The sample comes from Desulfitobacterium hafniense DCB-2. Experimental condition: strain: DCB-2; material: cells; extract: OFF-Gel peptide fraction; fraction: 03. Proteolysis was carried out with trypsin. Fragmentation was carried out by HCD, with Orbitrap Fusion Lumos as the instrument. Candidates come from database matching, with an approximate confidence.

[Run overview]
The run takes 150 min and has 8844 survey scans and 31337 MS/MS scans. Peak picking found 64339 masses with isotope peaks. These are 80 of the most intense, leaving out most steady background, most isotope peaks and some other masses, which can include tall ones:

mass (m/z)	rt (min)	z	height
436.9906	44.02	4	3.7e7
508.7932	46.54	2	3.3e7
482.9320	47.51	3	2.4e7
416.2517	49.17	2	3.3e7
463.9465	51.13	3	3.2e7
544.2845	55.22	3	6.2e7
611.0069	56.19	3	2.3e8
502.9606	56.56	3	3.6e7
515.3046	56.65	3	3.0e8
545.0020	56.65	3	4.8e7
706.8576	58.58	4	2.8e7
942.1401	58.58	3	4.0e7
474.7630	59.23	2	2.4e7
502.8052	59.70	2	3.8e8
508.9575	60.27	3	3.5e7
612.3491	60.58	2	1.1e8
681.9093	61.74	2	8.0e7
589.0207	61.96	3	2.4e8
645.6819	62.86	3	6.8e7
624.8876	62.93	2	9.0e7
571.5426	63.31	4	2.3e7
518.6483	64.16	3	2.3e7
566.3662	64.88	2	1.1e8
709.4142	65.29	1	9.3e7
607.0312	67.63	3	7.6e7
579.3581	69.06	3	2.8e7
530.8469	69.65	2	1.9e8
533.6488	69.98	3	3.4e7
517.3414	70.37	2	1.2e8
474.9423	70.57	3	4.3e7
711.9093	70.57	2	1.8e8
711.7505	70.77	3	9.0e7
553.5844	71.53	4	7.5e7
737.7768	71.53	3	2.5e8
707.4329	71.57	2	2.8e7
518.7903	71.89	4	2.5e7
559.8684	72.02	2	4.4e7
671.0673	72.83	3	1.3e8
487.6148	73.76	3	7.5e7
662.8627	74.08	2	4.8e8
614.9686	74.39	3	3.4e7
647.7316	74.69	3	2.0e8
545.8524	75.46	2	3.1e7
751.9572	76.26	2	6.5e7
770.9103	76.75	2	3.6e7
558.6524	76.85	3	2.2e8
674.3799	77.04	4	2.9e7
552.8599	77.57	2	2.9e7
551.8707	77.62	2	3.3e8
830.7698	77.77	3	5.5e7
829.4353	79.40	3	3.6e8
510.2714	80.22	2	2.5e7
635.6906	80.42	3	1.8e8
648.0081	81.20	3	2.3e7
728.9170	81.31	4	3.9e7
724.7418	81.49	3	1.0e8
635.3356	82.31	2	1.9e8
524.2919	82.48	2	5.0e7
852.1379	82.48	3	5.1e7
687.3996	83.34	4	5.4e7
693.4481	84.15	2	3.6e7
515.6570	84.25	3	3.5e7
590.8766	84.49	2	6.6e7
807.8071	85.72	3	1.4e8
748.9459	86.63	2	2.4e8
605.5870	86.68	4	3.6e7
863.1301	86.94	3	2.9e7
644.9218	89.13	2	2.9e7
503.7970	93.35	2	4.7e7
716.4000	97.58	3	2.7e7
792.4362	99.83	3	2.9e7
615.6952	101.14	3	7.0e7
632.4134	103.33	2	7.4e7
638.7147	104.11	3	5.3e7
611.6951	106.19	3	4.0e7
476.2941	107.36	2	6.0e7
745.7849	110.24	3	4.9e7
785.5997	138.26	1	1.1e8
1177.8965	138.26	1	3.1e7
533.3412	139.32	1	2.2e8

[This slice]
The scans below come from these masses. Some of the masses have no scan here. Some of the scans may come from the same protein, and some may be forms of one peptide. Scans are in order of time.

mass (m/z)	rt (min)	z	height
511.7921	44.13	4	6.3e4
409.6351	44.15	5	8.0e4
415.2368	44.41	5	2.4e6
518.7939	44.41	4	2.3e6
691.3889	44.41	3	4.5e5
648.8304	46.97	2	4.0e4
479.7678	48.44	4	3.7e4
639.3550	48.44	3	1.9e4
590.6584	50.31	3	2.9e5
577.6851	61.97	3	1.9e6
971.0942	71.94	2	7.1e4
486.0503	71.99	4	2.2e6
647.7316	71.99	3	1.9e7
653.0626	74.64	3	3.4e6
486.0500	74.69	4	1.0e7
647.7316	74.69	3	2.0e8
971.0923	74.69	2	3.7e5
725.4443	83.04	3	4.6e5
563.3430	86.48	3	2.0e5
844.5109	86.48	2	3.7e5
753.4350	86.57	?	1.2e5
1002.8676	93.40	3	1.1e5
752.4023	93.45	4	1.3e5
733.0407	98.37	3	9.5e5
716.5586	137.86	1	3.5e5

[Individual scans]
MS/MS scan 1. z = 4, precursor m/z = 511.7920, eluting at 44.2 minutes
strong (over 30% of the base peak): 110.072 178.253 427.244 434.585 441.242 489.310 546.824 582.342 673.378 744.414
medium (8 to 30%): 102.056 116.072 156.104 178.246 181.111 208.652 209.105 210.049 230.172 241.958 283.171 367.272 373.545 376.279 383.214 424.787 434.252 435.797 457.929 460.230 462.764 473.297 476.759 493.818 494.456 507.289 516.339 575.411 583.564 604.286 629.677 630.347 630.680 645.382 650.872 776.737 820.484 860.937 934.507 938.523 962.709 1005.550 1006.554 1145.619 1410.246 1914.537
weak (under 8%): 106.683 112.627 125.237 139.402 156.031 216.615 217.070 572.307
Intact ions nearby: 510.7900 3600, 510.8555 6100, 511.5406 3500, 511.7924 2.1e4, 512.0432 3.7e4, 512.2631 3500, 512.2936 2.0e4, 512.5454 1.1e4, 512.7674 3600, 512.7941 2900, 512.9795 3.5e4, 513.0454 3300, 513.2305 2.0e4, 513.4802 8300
Ions assigned:
  582.342 y6(2+)
  673.378 b4
  110.072 Imm-H
  546.824 y5(2+)
  441.242 b6(2+)
  744.414 b5
  489.310 y4(2+)
  434.585 y7(3+) 13C
  230.172 tag ion
  650.872 y7(2+)
  473.297 b2
  434.252 y7(3+)
  209.105 AH internal
  934.507 b7-H2O
  367.272 y2(2+)
  424.787 y3(2+)
  181.111 AH-CO internal
  376.279 y1
  476.759 b7(2+)
  645.382 a4
  457.929 y8(3+)
  516.339 a3
  507.289 precursor-H2O(4+)
  102.056 Imm-E
Proposed peptides:
* K[+229.1629]DAEAHADEDK[+229.1629]K[+229.1629] [secure]

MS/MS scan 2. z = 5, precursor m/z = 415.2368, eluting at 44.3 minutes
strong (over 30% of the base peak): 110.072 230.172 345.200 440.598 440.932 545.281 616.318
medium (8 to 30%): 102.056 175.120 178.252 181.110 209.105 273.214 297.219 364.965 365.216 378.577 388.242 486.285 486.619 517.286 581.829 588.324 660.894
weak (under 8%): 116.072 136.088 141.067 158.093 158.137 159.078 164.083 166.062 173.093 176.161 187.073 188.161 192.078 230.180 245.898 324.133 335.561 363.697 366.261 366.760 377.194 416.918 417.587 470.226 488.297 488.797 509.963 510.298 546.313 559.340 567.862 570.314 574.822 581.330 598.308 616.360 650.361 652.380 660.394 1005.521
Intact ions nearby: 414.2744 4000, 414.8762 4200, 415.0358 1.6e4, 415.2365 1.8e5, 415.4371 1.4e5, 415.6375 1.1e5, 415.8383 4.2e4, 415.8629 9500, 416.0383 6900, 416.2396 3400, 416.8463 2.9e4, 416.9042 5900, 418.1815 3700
Ions assigned:
  110.072 Imm-H
  545.281 b3
  345.200 b1
  616.318 b4
  440.932 y7(3+) 13C
  230.172 tag ion
  440.598 y7(3+)
  517.286 a3
  388.242 a2
  175.120 y1
  209.105 AH internal
  378.577 y5(3+)
  297.219 y3(3+)
  181.110 AH-CO internal
  102.056 Imm-E
  588.324 a4
  486.619 y8(3+) 13C
  486.285 y8(3+)
  660.894 y7(2+) 13C
  335.561 y4(3+)
  416.918 y6(3+)
  660.394 y7(2+)
  510.298 y9(3+) 13C
  470.226 b7(2+)
  598.308 b4-H2O
  187.073 AD internal
  616.360 y6-NH3(2+)
  324.133 HAD internal
  159.078 AD-CO internal
  377.194 b5(2+)
  158.093 y1-NH3
  509.963 y9(3+)
Proposed peptides:
* [+229.1629]-DAEAHADEDK[+229.1629]K[+229.1629]R [secure]

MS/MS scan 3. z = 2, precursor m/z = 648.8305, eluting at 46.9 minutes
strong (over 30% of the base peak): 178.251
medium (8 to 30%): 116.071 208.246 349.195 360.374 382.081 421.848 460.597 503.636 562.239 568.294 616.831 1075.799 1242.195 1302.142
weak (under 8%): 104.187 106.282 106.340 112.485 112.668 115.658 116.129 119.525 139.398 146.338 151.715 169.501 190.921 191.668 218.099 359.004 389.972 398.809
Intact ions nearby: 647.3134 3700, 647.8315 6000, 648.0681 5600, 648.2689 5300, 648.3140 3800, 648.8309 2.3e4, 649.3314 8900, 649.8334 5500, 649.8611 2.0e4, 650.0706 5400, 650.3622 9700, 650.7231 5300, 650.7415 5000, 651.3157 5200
Ions assigned: no assignments
Proposed peptides: none found

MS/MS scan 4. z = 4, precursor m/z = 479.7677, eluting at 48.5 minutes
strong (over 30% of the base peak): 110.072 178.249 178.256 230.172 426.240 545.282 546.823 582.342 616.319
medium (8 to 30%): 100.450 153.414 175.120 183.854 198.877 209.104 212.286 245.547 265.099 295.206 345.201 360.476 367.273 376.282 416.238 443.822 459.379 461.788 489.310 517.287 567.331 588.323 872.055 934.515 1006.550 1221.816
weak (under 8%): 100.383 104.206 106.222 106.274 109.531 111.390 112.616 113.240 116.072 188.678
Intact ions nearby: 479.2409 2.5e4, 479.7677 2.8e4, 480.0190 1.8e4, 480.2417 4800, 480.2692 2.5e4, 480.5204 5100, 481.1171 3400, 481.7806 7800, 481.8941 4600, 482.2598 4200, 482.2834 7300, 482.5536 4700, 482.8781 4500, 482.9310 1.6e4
Compared with scan 1, this peptide measures about 128.10 Da lighter. The peaks in common include that scan's y1, y2(2+), y4(2+), y5(2+) and y6(2+). Moved by the same mass: that scan's b2 to 345.201 (b1 here), b4 to 545.282 (b3 here), b5 to 616.319 (b4 here).
Ions assigned:
  110.072 Imm-H
  545.282 b3
  616.319 b4
  582.342 y6(2+)
  546.823 y5(2+)
  230.172 tag ion
  416.238 b2
  588.323 a4
  489.310 y4(2+)
  345.201 b1
  517.287 a3
  209.104 AH internal
  367.273 y2(2+)
  376.282 y1
Proposed peptides:
* [+229.1629]-DAEAHADEDK[+229.1629]K[+229.1629] [secure]

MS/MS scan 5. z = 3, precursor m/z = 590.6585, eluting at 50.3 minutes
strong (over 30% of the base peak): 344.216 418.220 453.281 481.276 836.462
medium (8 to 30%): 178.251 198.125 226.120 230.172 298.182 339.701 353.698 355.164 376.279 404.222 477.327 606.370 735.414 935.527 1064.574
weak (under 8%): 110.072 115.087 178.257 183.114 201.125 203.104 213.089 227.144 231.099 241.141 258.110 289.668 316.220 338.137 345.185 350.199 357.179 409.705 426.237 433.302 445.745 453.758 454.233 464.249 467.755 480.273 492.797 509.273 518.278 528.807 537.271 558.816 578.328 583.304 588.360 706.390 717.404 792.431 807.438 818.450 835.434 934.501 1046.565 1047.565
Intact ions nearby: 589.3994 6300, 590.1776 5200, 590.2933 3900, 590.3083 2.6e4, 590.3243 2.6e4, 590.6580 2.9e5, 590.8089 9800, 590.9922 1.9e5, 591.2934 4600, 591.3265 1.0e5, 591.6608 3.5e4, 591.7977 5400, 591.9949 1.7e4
Ions assigned:
  481.276 b2
  836.462 y5
  418.220 b5(2+)
  453.281 a2
  344.216 b1
  735.414 y4
  477.327 y2
  353.698 b4(2+)
  606.370 y3
  226.120 PQ internal
  355.164 PQE internal
  376.279 y1
  230.172 tag ion
  1064.574 y7
  935.527 y6
  198.125 PQ-CO internal
  509.273 b7-H2O(2+)
  588.360 y3-H2O
  464.249 b2-NH3
  717.404 y4-H2O
  818.450 y5-H2O
  231.099 TE internal
  467.755 b6(2+)
  706.390 b4
  316.220 a1
  203.104 TE-CO internal
  578.328 b3
  241.141 b2(2+)
  835.434 b5
  289.668 b3(2+)
  454.233 PQEV internal
  110.072 Imm-H
  213.089 TE-H2O internal
  409.705 b5-NH3(2+)
  518.278 b7(2+)
  345.185 b4-NH3(2+)
  183.114 VT-H2O internal
  258.110 QE internal
  807.438 a5
  357.179 QEV internal
  934.501 b6
  1046.565 y7-H2O
  201.125 VT internal
Proposed peptides:
* [+229.1629]-NHPQEVTEETK[+229.1629] [secure]

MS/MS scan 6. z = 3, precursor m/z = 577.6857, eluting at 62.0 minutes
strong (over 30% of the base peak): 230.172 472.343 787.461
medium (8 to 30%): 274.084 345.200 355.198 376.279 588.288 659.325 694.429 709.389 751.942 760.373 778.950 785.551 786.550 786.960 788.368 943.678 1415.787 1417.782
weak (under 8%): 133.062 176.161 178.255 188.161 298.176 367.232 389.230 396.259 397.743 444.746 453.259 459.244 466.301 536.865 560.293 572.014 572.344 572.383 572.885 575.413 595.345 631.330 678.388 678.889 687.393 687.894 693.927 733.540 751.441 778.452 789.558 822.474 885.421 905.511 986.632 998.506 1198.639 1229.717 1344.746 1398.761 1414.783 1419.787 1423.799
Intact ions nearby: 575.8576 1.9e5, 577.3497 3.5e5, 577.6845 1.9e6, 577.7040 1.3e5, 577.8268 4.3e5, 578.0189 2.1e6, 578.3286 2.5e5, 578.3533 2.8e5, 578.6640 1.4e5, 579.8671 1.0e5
Ions assigned:
  230.172 tag ion
  472.343 y4(2+)
  788.368 b5
  588.288 b3
  376.279 y1
  659.325 b4
  943.678 y4
  345.200 b1
  760.373 a5
  693.927 y8(2+)
  572.344 precursor-NH3(3+) 13C
  560.293 a3
  459.244 b2
  678.889 b8(2+) 13C
  733.540 y2
  572.885 y6(2+) 13C
  572.383 y6(2+)
  572.014 precursor-NH3(3+)
  998.506 b7
  678.388 b8(2+)
  536.865 y5(2+)
  885.421 b6
  631.330 a4
Proposed peptides:
* [+229.1629]-DNEAEPIK[+229.1629]K[+229.1629] [secure]

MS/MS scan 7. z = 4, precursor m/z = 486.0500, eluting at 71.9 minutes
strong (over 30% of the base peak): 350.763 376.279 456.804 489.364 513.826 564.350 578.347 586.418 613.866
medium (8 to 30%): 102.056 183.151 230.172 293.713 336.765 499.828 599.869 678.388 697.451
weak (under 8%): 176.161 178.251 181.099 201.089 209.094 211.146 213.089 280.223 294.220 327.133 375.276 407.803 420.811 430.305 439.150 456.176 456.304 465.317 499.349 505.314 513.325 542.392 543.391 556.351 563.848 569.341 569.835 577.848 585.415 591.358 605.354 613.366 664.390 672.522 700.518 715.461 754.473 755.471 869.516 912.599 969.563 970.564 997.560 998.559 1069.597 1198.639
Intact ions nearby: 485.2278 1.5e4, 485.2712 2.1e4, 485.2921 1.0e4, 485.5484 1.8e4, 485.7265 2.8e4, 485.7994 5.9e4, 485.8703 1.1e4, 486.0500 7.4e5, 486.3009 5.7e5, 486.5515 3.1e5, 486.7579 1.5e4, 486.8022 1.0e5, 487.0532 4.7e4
Ions assigned:
  578.347 b6(2+)
  376.279 y1
  456.804 b4(2+)
  586.418 y3
  513.826 b5(2+)
  489.364 y2
  613.866 b7(2+)
  350.763 b2(2+)
  293.713 y3(2+)
  183.151 IP-CO internal
  230.172 tag ion
  102.056 Imm-E
  678.388 b8(2+)
  697.451 y4-H2O
  294.220 b1(2+)
  700.518 b2
  201.089 EA internal
  715.461 y4
  569.835 b6-NH3(2+)
  327.133 PDN internal
  211.146 IP internal
  505.314 b5-NH3(2+)
  605.354 b7-NH3(2+)
  213.089 PD internal
  672.522 a2
  912.599 b4
  569.341 b6-H2O(2+)
  456.176 PDNE internal
Proposed peptides:
* [+229.1629]-K[+229.1629]IPDNEAEPIK[+229.1629] [secure]

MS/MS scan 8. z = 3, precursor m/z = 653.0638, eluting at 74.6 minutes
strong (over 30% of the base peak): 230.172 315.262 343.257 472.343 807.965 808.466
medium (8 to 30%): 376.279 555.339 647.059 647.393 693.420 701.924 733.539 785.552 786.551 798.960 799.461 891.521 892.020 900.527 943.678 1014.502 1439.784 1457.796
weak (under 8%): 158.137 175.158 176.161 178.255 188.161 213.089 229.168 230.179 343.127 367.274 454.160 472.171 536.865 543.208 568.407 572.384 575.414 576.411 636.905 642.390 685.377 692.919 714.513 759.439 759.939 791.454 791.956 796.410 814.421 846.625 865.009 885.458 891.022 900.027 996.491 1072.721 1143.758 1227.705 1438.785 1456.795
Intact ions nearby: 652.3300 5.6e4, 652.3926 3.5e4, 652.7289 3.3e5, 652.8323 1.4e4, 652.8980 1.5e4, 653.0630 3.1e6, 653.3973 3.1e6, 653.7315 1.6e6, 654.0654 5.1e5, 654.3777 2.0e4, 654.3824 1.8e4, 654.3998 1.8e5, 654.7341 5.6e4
Ions assigned: no assignments
Proposed peptides: no peptide assigned

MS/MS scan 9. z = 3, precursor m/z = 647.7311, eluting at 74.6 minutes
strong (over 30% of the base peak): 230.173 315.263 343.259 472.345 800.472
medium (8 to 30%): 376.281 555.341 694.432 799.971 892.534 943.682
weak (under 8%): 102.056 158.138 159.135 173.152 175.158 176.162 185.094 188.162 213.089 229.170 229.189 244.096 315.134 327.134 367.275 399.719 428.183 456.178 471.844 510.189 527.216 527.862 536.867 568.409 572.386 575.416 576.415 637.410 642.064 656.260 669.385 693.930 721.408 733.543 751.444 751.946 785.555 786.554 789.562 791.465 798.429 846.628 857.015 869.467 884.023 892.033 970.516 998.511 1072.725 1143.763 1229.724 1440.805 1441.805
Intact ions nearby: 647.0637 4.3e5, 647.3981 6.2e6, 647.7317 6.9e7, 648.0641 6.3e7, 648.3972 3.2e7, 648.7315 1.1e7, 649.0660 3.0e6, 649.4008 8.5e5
Relative to scan 6, this peptide measures about 210.14 Da heavier. Recurring here: scan 6's y1, y2, y4, y4(2+), y5(2+), y6(2+) and y8(2+). Shifted by that mass: scan 6's b1 to 555.341 (b3 here), b2 to 669.385 (b4 here), b3 to 798.429 (b5 here), b4 to 869.467 (b6 here), b5 to 998.511 (b7 here).
Ions assigned:
  230.173 tag ion
  343.259 b1
  315.263 a1
  800.472 y10(2+) 13C
  472.345 y4(2+)
  799.971 y10(2+)
  943.682 y4
  555.341 b3
  376.281 y1
  694.432 y8(2+) 13C
  693.930 y8(2+)
  327.134 PDN internal
  456.178 PDNE internal
  572.386 y6(2+)
  998.511 b7
  669.385 b4
  798.429 b5
  733.543 y2
  213.089 PD internal
  536.867 y5(2+)
  527.216 PDNEA internal
  656.260 PDNEAE internal
  791.465 y10-NH3(2+)
  244.096 NE internal
  642.064 precursor-NH3(3+)
  367.275 y2(2+)
  869.467 b6
  751.946 y9(2+) 13C
  1072.725 y5
  751.444 y9(2+)
  1143.763 y6
  315.134 NEA internal
  568.409 PIK[+229.1629] internal
  102.056 Imm-E
  185.094 PD-CO internal
  970.516 a7
  527.862 y5-H2O(2+)
  846.628 y3
Proposed peptides:
* [+229.1629]-IPDNEAEPIK[+229.1629]K[+229.1629] [secure]

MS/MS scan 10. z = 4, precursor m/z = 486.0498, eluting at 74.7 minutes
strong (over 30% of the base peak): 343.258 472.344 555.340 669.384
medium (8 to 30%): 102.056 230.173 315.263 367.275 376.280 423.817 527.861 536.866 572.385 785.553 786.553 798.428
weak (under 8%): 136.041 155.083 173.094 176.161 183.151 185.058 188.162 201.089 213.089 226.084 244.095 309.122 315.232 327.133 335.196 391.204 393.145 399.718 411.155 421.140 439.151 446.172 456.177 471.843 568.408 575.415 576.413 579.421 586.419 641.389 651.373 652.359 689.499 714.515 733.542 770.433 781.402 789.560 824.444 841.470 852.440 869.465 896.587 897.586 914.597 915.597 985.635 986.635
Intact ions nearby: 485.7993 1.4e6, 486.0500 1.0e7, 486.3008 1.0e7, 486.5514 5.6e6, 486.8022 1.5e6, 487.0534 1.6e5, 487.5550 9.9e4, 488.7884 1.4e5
The same neutral mass as scan 9, at another charge and at about the same time. Shared peaks include scan 9's b5, b6, y1, y2, y2(2+), y4(2+), y5(2+) and y6(2+).
Ions assigned:
  472.344 y4(2+)
  343.258 b1
  669.384 b4
  555.340 b3
  230.173 tag ion
  536.866 y5(2+)
  367.275 y2(2+)
  798.428 b5
  315.263 a1
  572.385 y6(2+)
  423.817 y3(2+)
  102.056 Imm-E
  527.861 y5-H2O(2+)
  376.280 y1
  770.433 a5
  869.465 b6
  327.133 PDN internal
  781.402 b5-NH3
  315.232 y4(3+)
  641.389 a4
  201.089 EA internal
  173.094 EA-CO internal
  226.084 NE-H2O internal
  244.095 NE internal
  213.089 PD internal
  456.177 PDNE internal
  568.408 PIK[+229.1629] internal
  852.440 b6-NH3
  651.373 b4-H2O
  733.542 y2
  652.359 b4-NH3
  841.470 a6
Proposed peptides:
* [+229.1629]-IPDNEAEPIK[+229.1629]K[+229.1629] [secure]

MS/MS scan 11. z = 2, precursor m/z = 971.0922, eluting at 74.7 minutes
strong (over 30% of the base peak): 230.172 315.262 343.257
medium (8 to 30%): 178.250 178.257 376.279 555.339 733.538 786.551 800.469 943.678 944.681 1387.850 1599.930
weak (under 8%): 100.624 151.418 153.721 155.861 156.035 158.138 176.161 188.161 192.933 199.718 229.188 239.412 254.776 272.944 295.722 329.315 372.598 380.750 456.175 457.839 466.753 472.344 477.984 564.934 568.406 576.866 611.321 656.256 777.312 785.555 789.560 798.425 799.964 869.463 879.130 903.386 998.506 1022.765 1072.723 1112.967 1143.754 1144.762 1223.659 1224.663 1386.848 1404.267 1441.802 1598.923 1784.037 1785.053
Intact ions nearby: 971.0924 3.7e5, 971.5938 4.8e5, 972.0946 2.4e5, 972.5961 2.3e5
Same neutral mass as scan 10, at another charge and at about the same time. The peaks in common include scan 10's b1, b3, b5, b6, y1 and y2.
Ions assigned:
  230.172 tag ion
  315.262 a1
  343.257 b1
  944.681 y4 13C
  943.678 y4
  555.339 b3
  733.538 y2
  376.279 y1
  1144.762 y6 13C
  998.506 b7
  1143.754 y6
  1072.723 y5
  1598.923 y10
  798.425 b5
  568.406 PIK[+229.1629] internal
  1386.848 y8
  456.175 PDNE internal
  656.256 PDNEAE internal
  799.964 y10(2+)
  869.463 b6
Proposed peptides:
* [+229.1629]-IPDNEAEPIK[+229.1629]K[+229.1629] [secure]

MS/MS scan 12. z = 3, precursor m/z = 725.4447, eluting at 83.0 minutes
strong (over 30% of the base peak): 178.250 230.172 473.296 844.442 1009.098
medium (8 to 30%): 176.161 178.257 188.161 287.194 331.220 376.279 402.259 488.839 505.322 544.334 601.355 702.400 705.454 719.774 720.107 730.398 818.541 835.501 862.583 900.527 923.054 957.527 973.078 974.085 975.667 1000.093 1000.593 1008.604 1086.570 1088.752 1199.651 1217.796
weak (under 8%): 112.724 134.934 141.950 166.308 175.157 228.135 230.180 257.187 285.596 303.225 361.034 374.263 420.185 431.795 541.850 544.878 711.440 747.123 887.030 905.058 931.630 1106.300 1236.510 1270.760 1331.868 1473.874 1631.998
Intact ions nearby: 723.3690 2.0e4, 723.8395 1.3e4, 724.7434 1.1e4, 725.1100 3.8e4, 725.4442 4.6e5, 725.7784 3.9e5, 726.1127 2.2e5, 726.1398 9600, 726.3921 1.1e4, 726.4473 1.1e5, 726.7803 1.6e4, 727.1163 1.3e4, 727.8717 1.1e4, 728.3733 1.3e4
Ions assigned:
  230.172 tag ion
  473.296 b3
  844.442 b7
  402.259 b2
  1086.570 b9
  730.398 b6
  505.322 y2
  862.583 y3
  975.667 y4
  376.279 y1
  331.220 b1
  544.334 b4
  1088.752 y5
  601.355 b5
  1217.796 y6
  720.107 precursor-NH3(3+) 13C
  1199.651 b10
  835.501 b12(2+)
  702.400 a6
  719.774 precursor-NH3(3+)
  957.527 b8
  374.263 a2
  544.878 y5(2+)
  431.795 y3(2+)
  887.030 y12(2+)
  303.225 a1
  228.135 NI internal
Proposed peptides:
* [+229.1629]-TAAAGENIELIK[+229.1629]EK[+229.1629] [secure]

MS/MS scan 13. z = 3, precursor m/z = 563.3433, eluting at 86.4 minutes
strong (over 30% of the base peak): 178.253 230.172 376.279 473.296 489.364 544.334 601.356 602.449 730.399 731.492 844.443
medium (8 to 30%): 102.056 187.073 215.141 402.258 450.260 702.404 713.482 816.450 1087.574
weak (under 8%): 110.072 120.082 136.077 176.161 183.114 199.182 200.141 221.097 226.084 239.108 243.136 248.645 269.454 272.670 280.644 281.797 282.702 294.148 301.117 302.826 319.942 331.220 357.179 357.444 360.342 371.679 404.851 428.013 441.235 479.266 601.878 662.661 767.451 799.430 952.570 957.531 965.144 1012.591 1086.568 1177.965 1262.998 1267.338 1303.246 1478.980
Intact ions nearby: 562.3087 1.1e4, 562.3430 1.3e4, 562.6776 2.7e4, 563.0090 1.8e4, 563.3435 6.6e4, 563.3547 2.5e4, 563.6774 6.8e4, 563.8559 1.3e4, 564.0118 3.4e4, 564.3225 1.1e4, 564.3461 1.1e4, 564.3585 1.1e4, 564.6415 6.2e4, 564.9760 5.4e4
Against scan 12, this peptide measures about 486.30 Da lighter. Shared peaks include scan 12's b3, b4, b5, b6, b7, b8, b9 and y1. Moved by the same mass: that scan's y4 to 489.364 (y2 here), y5 to 602.449 (y3 here), y6 to 731.492 (y4 here).
Ions assigned:
  376.279 y1
  844.443 b7
  489.364 y2
  730.399 b6
  602.449 y3
  544.334 b4
  731.492 y4
  601.356 b5
  473.296 b3
  230.172 tag ion
  402.258 b2
  187.073 GE internal
  816.450 a7
  702.404 a6
  1087.574 b9 13C
  102.056 Imm-E
  215.141 IE-CO internal
  713.482 y4-H2O
  331.220 b1
  243.136 IE internal
  1086.568 b9
  301.117 GEN internal
  357.179 ENI internal
  957.531 b8
Proposed peptides:
* [+229.1629]-TAAAGENIELIK[+229.1629] [secure]

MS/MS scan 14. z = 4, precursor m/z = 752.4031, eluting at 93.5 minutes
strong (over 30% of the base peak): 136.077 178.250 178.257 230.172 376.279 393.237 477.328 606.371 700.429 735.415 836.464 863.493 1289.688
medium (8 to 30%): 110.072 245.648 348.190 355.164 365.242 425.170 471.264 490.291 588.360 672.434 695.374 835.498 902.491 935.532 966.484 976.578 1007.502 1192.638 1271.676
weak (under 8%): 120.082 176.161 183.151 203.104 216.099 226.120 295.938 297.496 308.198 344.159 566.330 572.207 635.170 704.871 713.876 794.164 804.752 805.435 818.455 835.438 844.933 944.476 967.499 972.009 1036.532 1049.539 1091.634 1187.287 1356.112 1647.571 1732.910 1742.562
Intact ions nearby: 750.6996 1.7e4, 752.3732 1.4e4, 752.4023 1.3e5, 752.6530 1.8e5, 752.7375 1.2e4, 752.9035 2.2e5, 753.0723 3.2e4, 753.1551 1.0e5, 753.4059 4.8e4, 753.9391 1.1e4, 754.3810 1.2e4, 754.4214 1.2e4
Relative to scan 5, this peptide measures about 1236.63 Da heavier. Shared peaks include scan 5's y1, y2, y3, y4, y5 and y6. Moved by the same mass, divided by the ion's charge: that scan's b4(2+) to 972.009 (b14(2+) here), b5(2+) to 1036.532 (b15(2+) here).
Ions assigned:
  700.429 b4
  136.077 Imm-Y
  393.237 b1
  863.493 b5
  1289.688 y9
  606.371 y3
  477.328 y2
  376.279 y1
  230.172 tag ion
  836.464 y5
  735.415 y4
  471.264 PPLY internal
  835.498 a5
  490.291 b2
  672.434 a4
  976.578 b6
  110.072 Imm-H
  365.242 a1
  355.164 PQE internal
  935.532 y6
  1192.638 y8
  1007.502 y15-NH3(2+)
  1271.676 y9-H2O
  588.360 y3-H2O
  704.871 y10-H2O(2+)
  308.198 PPL internal
  835.438 y12-H2O(2+)
  1036.532 b15(2+)
  818.455 y5-H2O
  972.009 b14(2+)
  713.876 y10(2+)
  216.099 NT internal
  344.159 NTQ internal
  226.120 PQ internal
  120.082 Imm-F
Proposed peptides:
* [+229.1629]-YPPLYINTQFNHPQEVTEETK[+229.1629] [secure]

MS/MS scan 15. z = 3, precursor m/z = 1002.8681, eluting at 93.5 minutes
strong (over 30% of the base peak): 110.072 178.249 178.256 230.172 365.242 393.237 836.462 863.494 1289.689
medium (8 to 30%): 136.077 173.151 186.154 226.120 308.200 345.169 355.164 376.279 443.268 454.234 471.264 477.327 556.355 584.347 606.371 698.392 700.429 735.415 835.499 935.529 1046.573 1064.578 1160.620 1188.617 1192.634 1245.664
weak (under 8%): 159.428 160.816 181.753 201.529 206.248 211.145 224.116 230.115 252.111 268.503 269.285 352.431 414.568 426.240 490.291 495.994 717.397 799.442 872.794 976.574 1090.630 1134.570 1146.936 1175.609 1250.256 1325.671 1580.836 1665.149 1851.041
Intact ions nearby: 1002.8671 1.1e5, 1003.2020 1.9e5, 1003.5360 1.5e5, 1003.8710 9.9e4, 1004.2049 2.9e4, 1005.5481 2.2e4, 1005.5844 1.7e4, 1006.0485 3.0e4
The same neutral mass as scan 14, at another charge and at about the same time. Shared peaks include that scan's y1, y2, y3, y4, y5, y6, y8 and y9.
Ions assigned:
  230.172 tag ion
  393.237 b1
  1289.689 y9
  863.494 b5
  365.242 a1
  836.462 y5
  110.072 Imm-H
  700.429 b4
  477.327 y2
  935.529 y6
  355.164 PQE internal
  226.120 PQ internal
  471.264 PPLY internal
  606.371 y3
  735.415 y4
  584.347 PPLYI internal
  376.279 y1
  1046.573 y7-H2O
  136.077 Imm-Y
  308.200 PPL internal
  1192.634 y8
  1064.578 y7
  454.234 PQEV internal
  835.499 a5
  698.392 PPLYIN internal
  1175.609 y8-NH3
  1580.836 b11
  976.574 b6
  1090.630 b7
  230.115 TQ internal
  717.397 y4-H2O
  490.291 b2
  211.145 PL internal
  224.116 NH-CO internal
  252.111 NH internal
Proposed peptides:
* [+229.1629]-YPPLYINTQFNHPQEVTEETK[+229.1629] [secure]

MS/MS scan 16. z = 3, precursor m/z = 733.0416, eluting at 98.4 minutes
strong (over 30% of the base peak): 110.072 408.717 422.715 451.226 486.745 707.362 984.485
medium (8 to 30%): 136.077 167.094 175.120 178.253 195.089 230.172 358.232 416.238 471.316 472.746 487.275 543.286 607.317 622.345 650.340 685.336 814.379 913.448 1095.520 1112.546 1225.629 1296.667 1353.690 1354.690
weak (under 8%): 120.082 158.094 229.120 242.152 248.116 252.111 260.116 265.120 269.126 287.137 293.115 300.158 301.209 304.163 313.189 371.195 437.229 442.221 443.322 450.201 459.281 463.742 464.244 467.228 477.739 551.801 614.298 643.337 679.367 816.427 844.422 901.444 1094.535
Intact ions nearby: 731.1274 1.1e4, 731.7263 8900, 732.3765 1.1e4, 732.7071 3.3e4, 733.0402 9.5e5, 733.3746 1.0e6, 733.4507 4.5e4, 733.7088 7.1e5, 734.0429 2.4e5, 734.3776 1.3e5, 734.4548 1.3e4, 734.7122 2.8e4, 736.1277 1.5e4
Ions assigned:
  451.226 b7(2+)
  707.362 b5
  110.072 Imm-H
  422.715 b6(2+)
  486.745 b8(2+)
  984.485 y8
  650.340 b4
  1112.546 y9
  416.238 b2
  913.448 y7
  175.120 y1
  1225.629 y10
  487.275 b3
  685.336 y5
  814.379 y6
  1354.690 y12 13C
  136.077 Imm-Y
  1095.520 y9-NH3
  1353.690 y12
  195.089 GH internal
  543.286 b9(2+)
  167.094 GH-CO internal
  607.317 b10(2+)
  1296.667 y11
  622.345 a4
  230.172 tag ion
  300.158 AVE internal
  242.152 LQ internal
  450.201 y3-NH3
  816.427 a6
  442.221 b7-H2O(2+)
  901.444 b7
  120.082 Imm-F
  313.189 ALQ internal
  614.298 y4
  467.228 y3
  252.111 GHG internal
  371.195 AVEA internal
  459.281 a3
  477.739 b8-H2O(2+)
  679.367 a5
  304.163 y2
  1094.535 y9-H2O
  844.422 b6
  301.209 b1
  229.120 VE internal
  265.120 YE-CO internal
  293.115 YE internal
  158.094 y1-NH3
  287.137 y2-NH3
Proposed peptides:
* [+229.1629]-ADAYGHGALQAVEAFYER [secure]

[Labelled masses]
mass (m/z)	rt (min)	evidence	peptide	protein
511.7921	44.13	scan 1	K[+229.1629]DAEAHADEDK[+229.1629]K[+229.1629]	dnaK
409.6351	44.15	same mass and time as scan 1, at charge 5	K[+229.1629]DAEAHADEDK[+229.1629]K[+229.1629]	dnaK
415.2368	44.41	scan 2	[+229.1629]-DAEAHADEDK[+229.1629]K[+229.1629]R	dnaK
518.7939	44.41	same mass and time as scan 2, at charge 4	[+229.1629]-DAEAHADEDK[+229.1629]K[+229.1629]R	dnaK
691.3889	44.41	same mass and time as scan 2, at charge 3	[+229.1629]-DAEAHADEDK[+229.1629]K[+229.1629]R	dnaK
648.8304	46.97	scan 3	unassigned	-
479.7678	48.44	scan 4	[+229.1629]-DAEAHADEDK[+229.1629]K[+229.1629]	dnaK
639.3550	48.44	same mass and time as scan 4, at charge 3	[+229.1629]-DAEAHADEDK[+229.1629]K[+229.1629]	dnaK
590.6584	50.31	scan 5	[+229.1629]-NHPQEVTEETK[+229.1629]	Lysine 2,3-aminomutase YodO family protein (B8G275)
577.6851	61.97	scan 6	[+229.1629]-DNEAEPIK[+229.1629]K[+229.1629]	dnaK
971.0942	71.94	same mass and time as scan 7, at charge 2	[+229.1629]-K[+229.1629]IPDNEAEPIK[+229.1629]	dnaK
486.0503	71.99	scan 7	[+229.1629]-K[+229.1629]IPDNEAEPIK[+229.1629]	dnaK
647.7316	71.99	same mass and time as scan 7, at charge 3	[+229.1629]-K[+229.1629]IPDNEAEPIK[+229.1629]	dnaK
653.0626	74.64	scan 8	unassigned	-
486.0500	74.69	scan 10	[+229.1629]-IPDNEAEPIK[+229.1629]K[+229.1629]	dnaK
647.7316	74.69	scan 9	[+229.1629]-IPDNEAEPIK[+229.1629]K[+229.1629]	dnaK
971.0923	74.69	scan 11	[+229.1629]-IPDNEAEPIK[+229.1629]K[+229.1629]	dnaK
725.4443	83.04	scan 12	[+229.1629]-TAAAGENIELIK[+229.1629]EK[+229.1629]	dnaK
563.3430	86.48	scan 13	[+229.1629]-TAAAGENIELIK[+229.1629]	dnaK
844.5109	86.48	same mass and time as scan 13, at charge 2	[+229.1629]-TAAAGENIELIK[+229.1629]	dnaK
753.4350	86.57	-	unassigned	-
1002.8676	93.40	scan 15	[+229.1629]-YPPLYINTQFNHPQEVTEETK[+229.1629]	Lysine 2,3-aminomutase YodO family protein (B8G275)
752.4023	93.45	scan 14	[+229.1629]-YPPLYINTQFNHPQEVTEETK[+229.1629]	Lysine 2,3-aminomutase YodO family protein (B8G275)
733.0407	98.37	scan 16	[+229.1629]-ADAYGHGALQAVEAFYER	Alanine racemase (B8G280)
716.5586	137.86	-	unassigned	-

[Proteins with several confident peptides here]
- Scans 1, 2, 4, 6, 7, 9, 10, 11, 12 and 13: 8 peptides of Chaperone protein DnaK (dnaK, B8FUN4). These scans cover residues 488-500, 527-538 and 545-558 of its 614 residues.
- Scans 5, 14 and 15: 2 peptides of Lysine 2,3-aminomutase YodO family protein (Dhaf_1337, B8G275). These scans cover residues 267-287 of its 413 residues.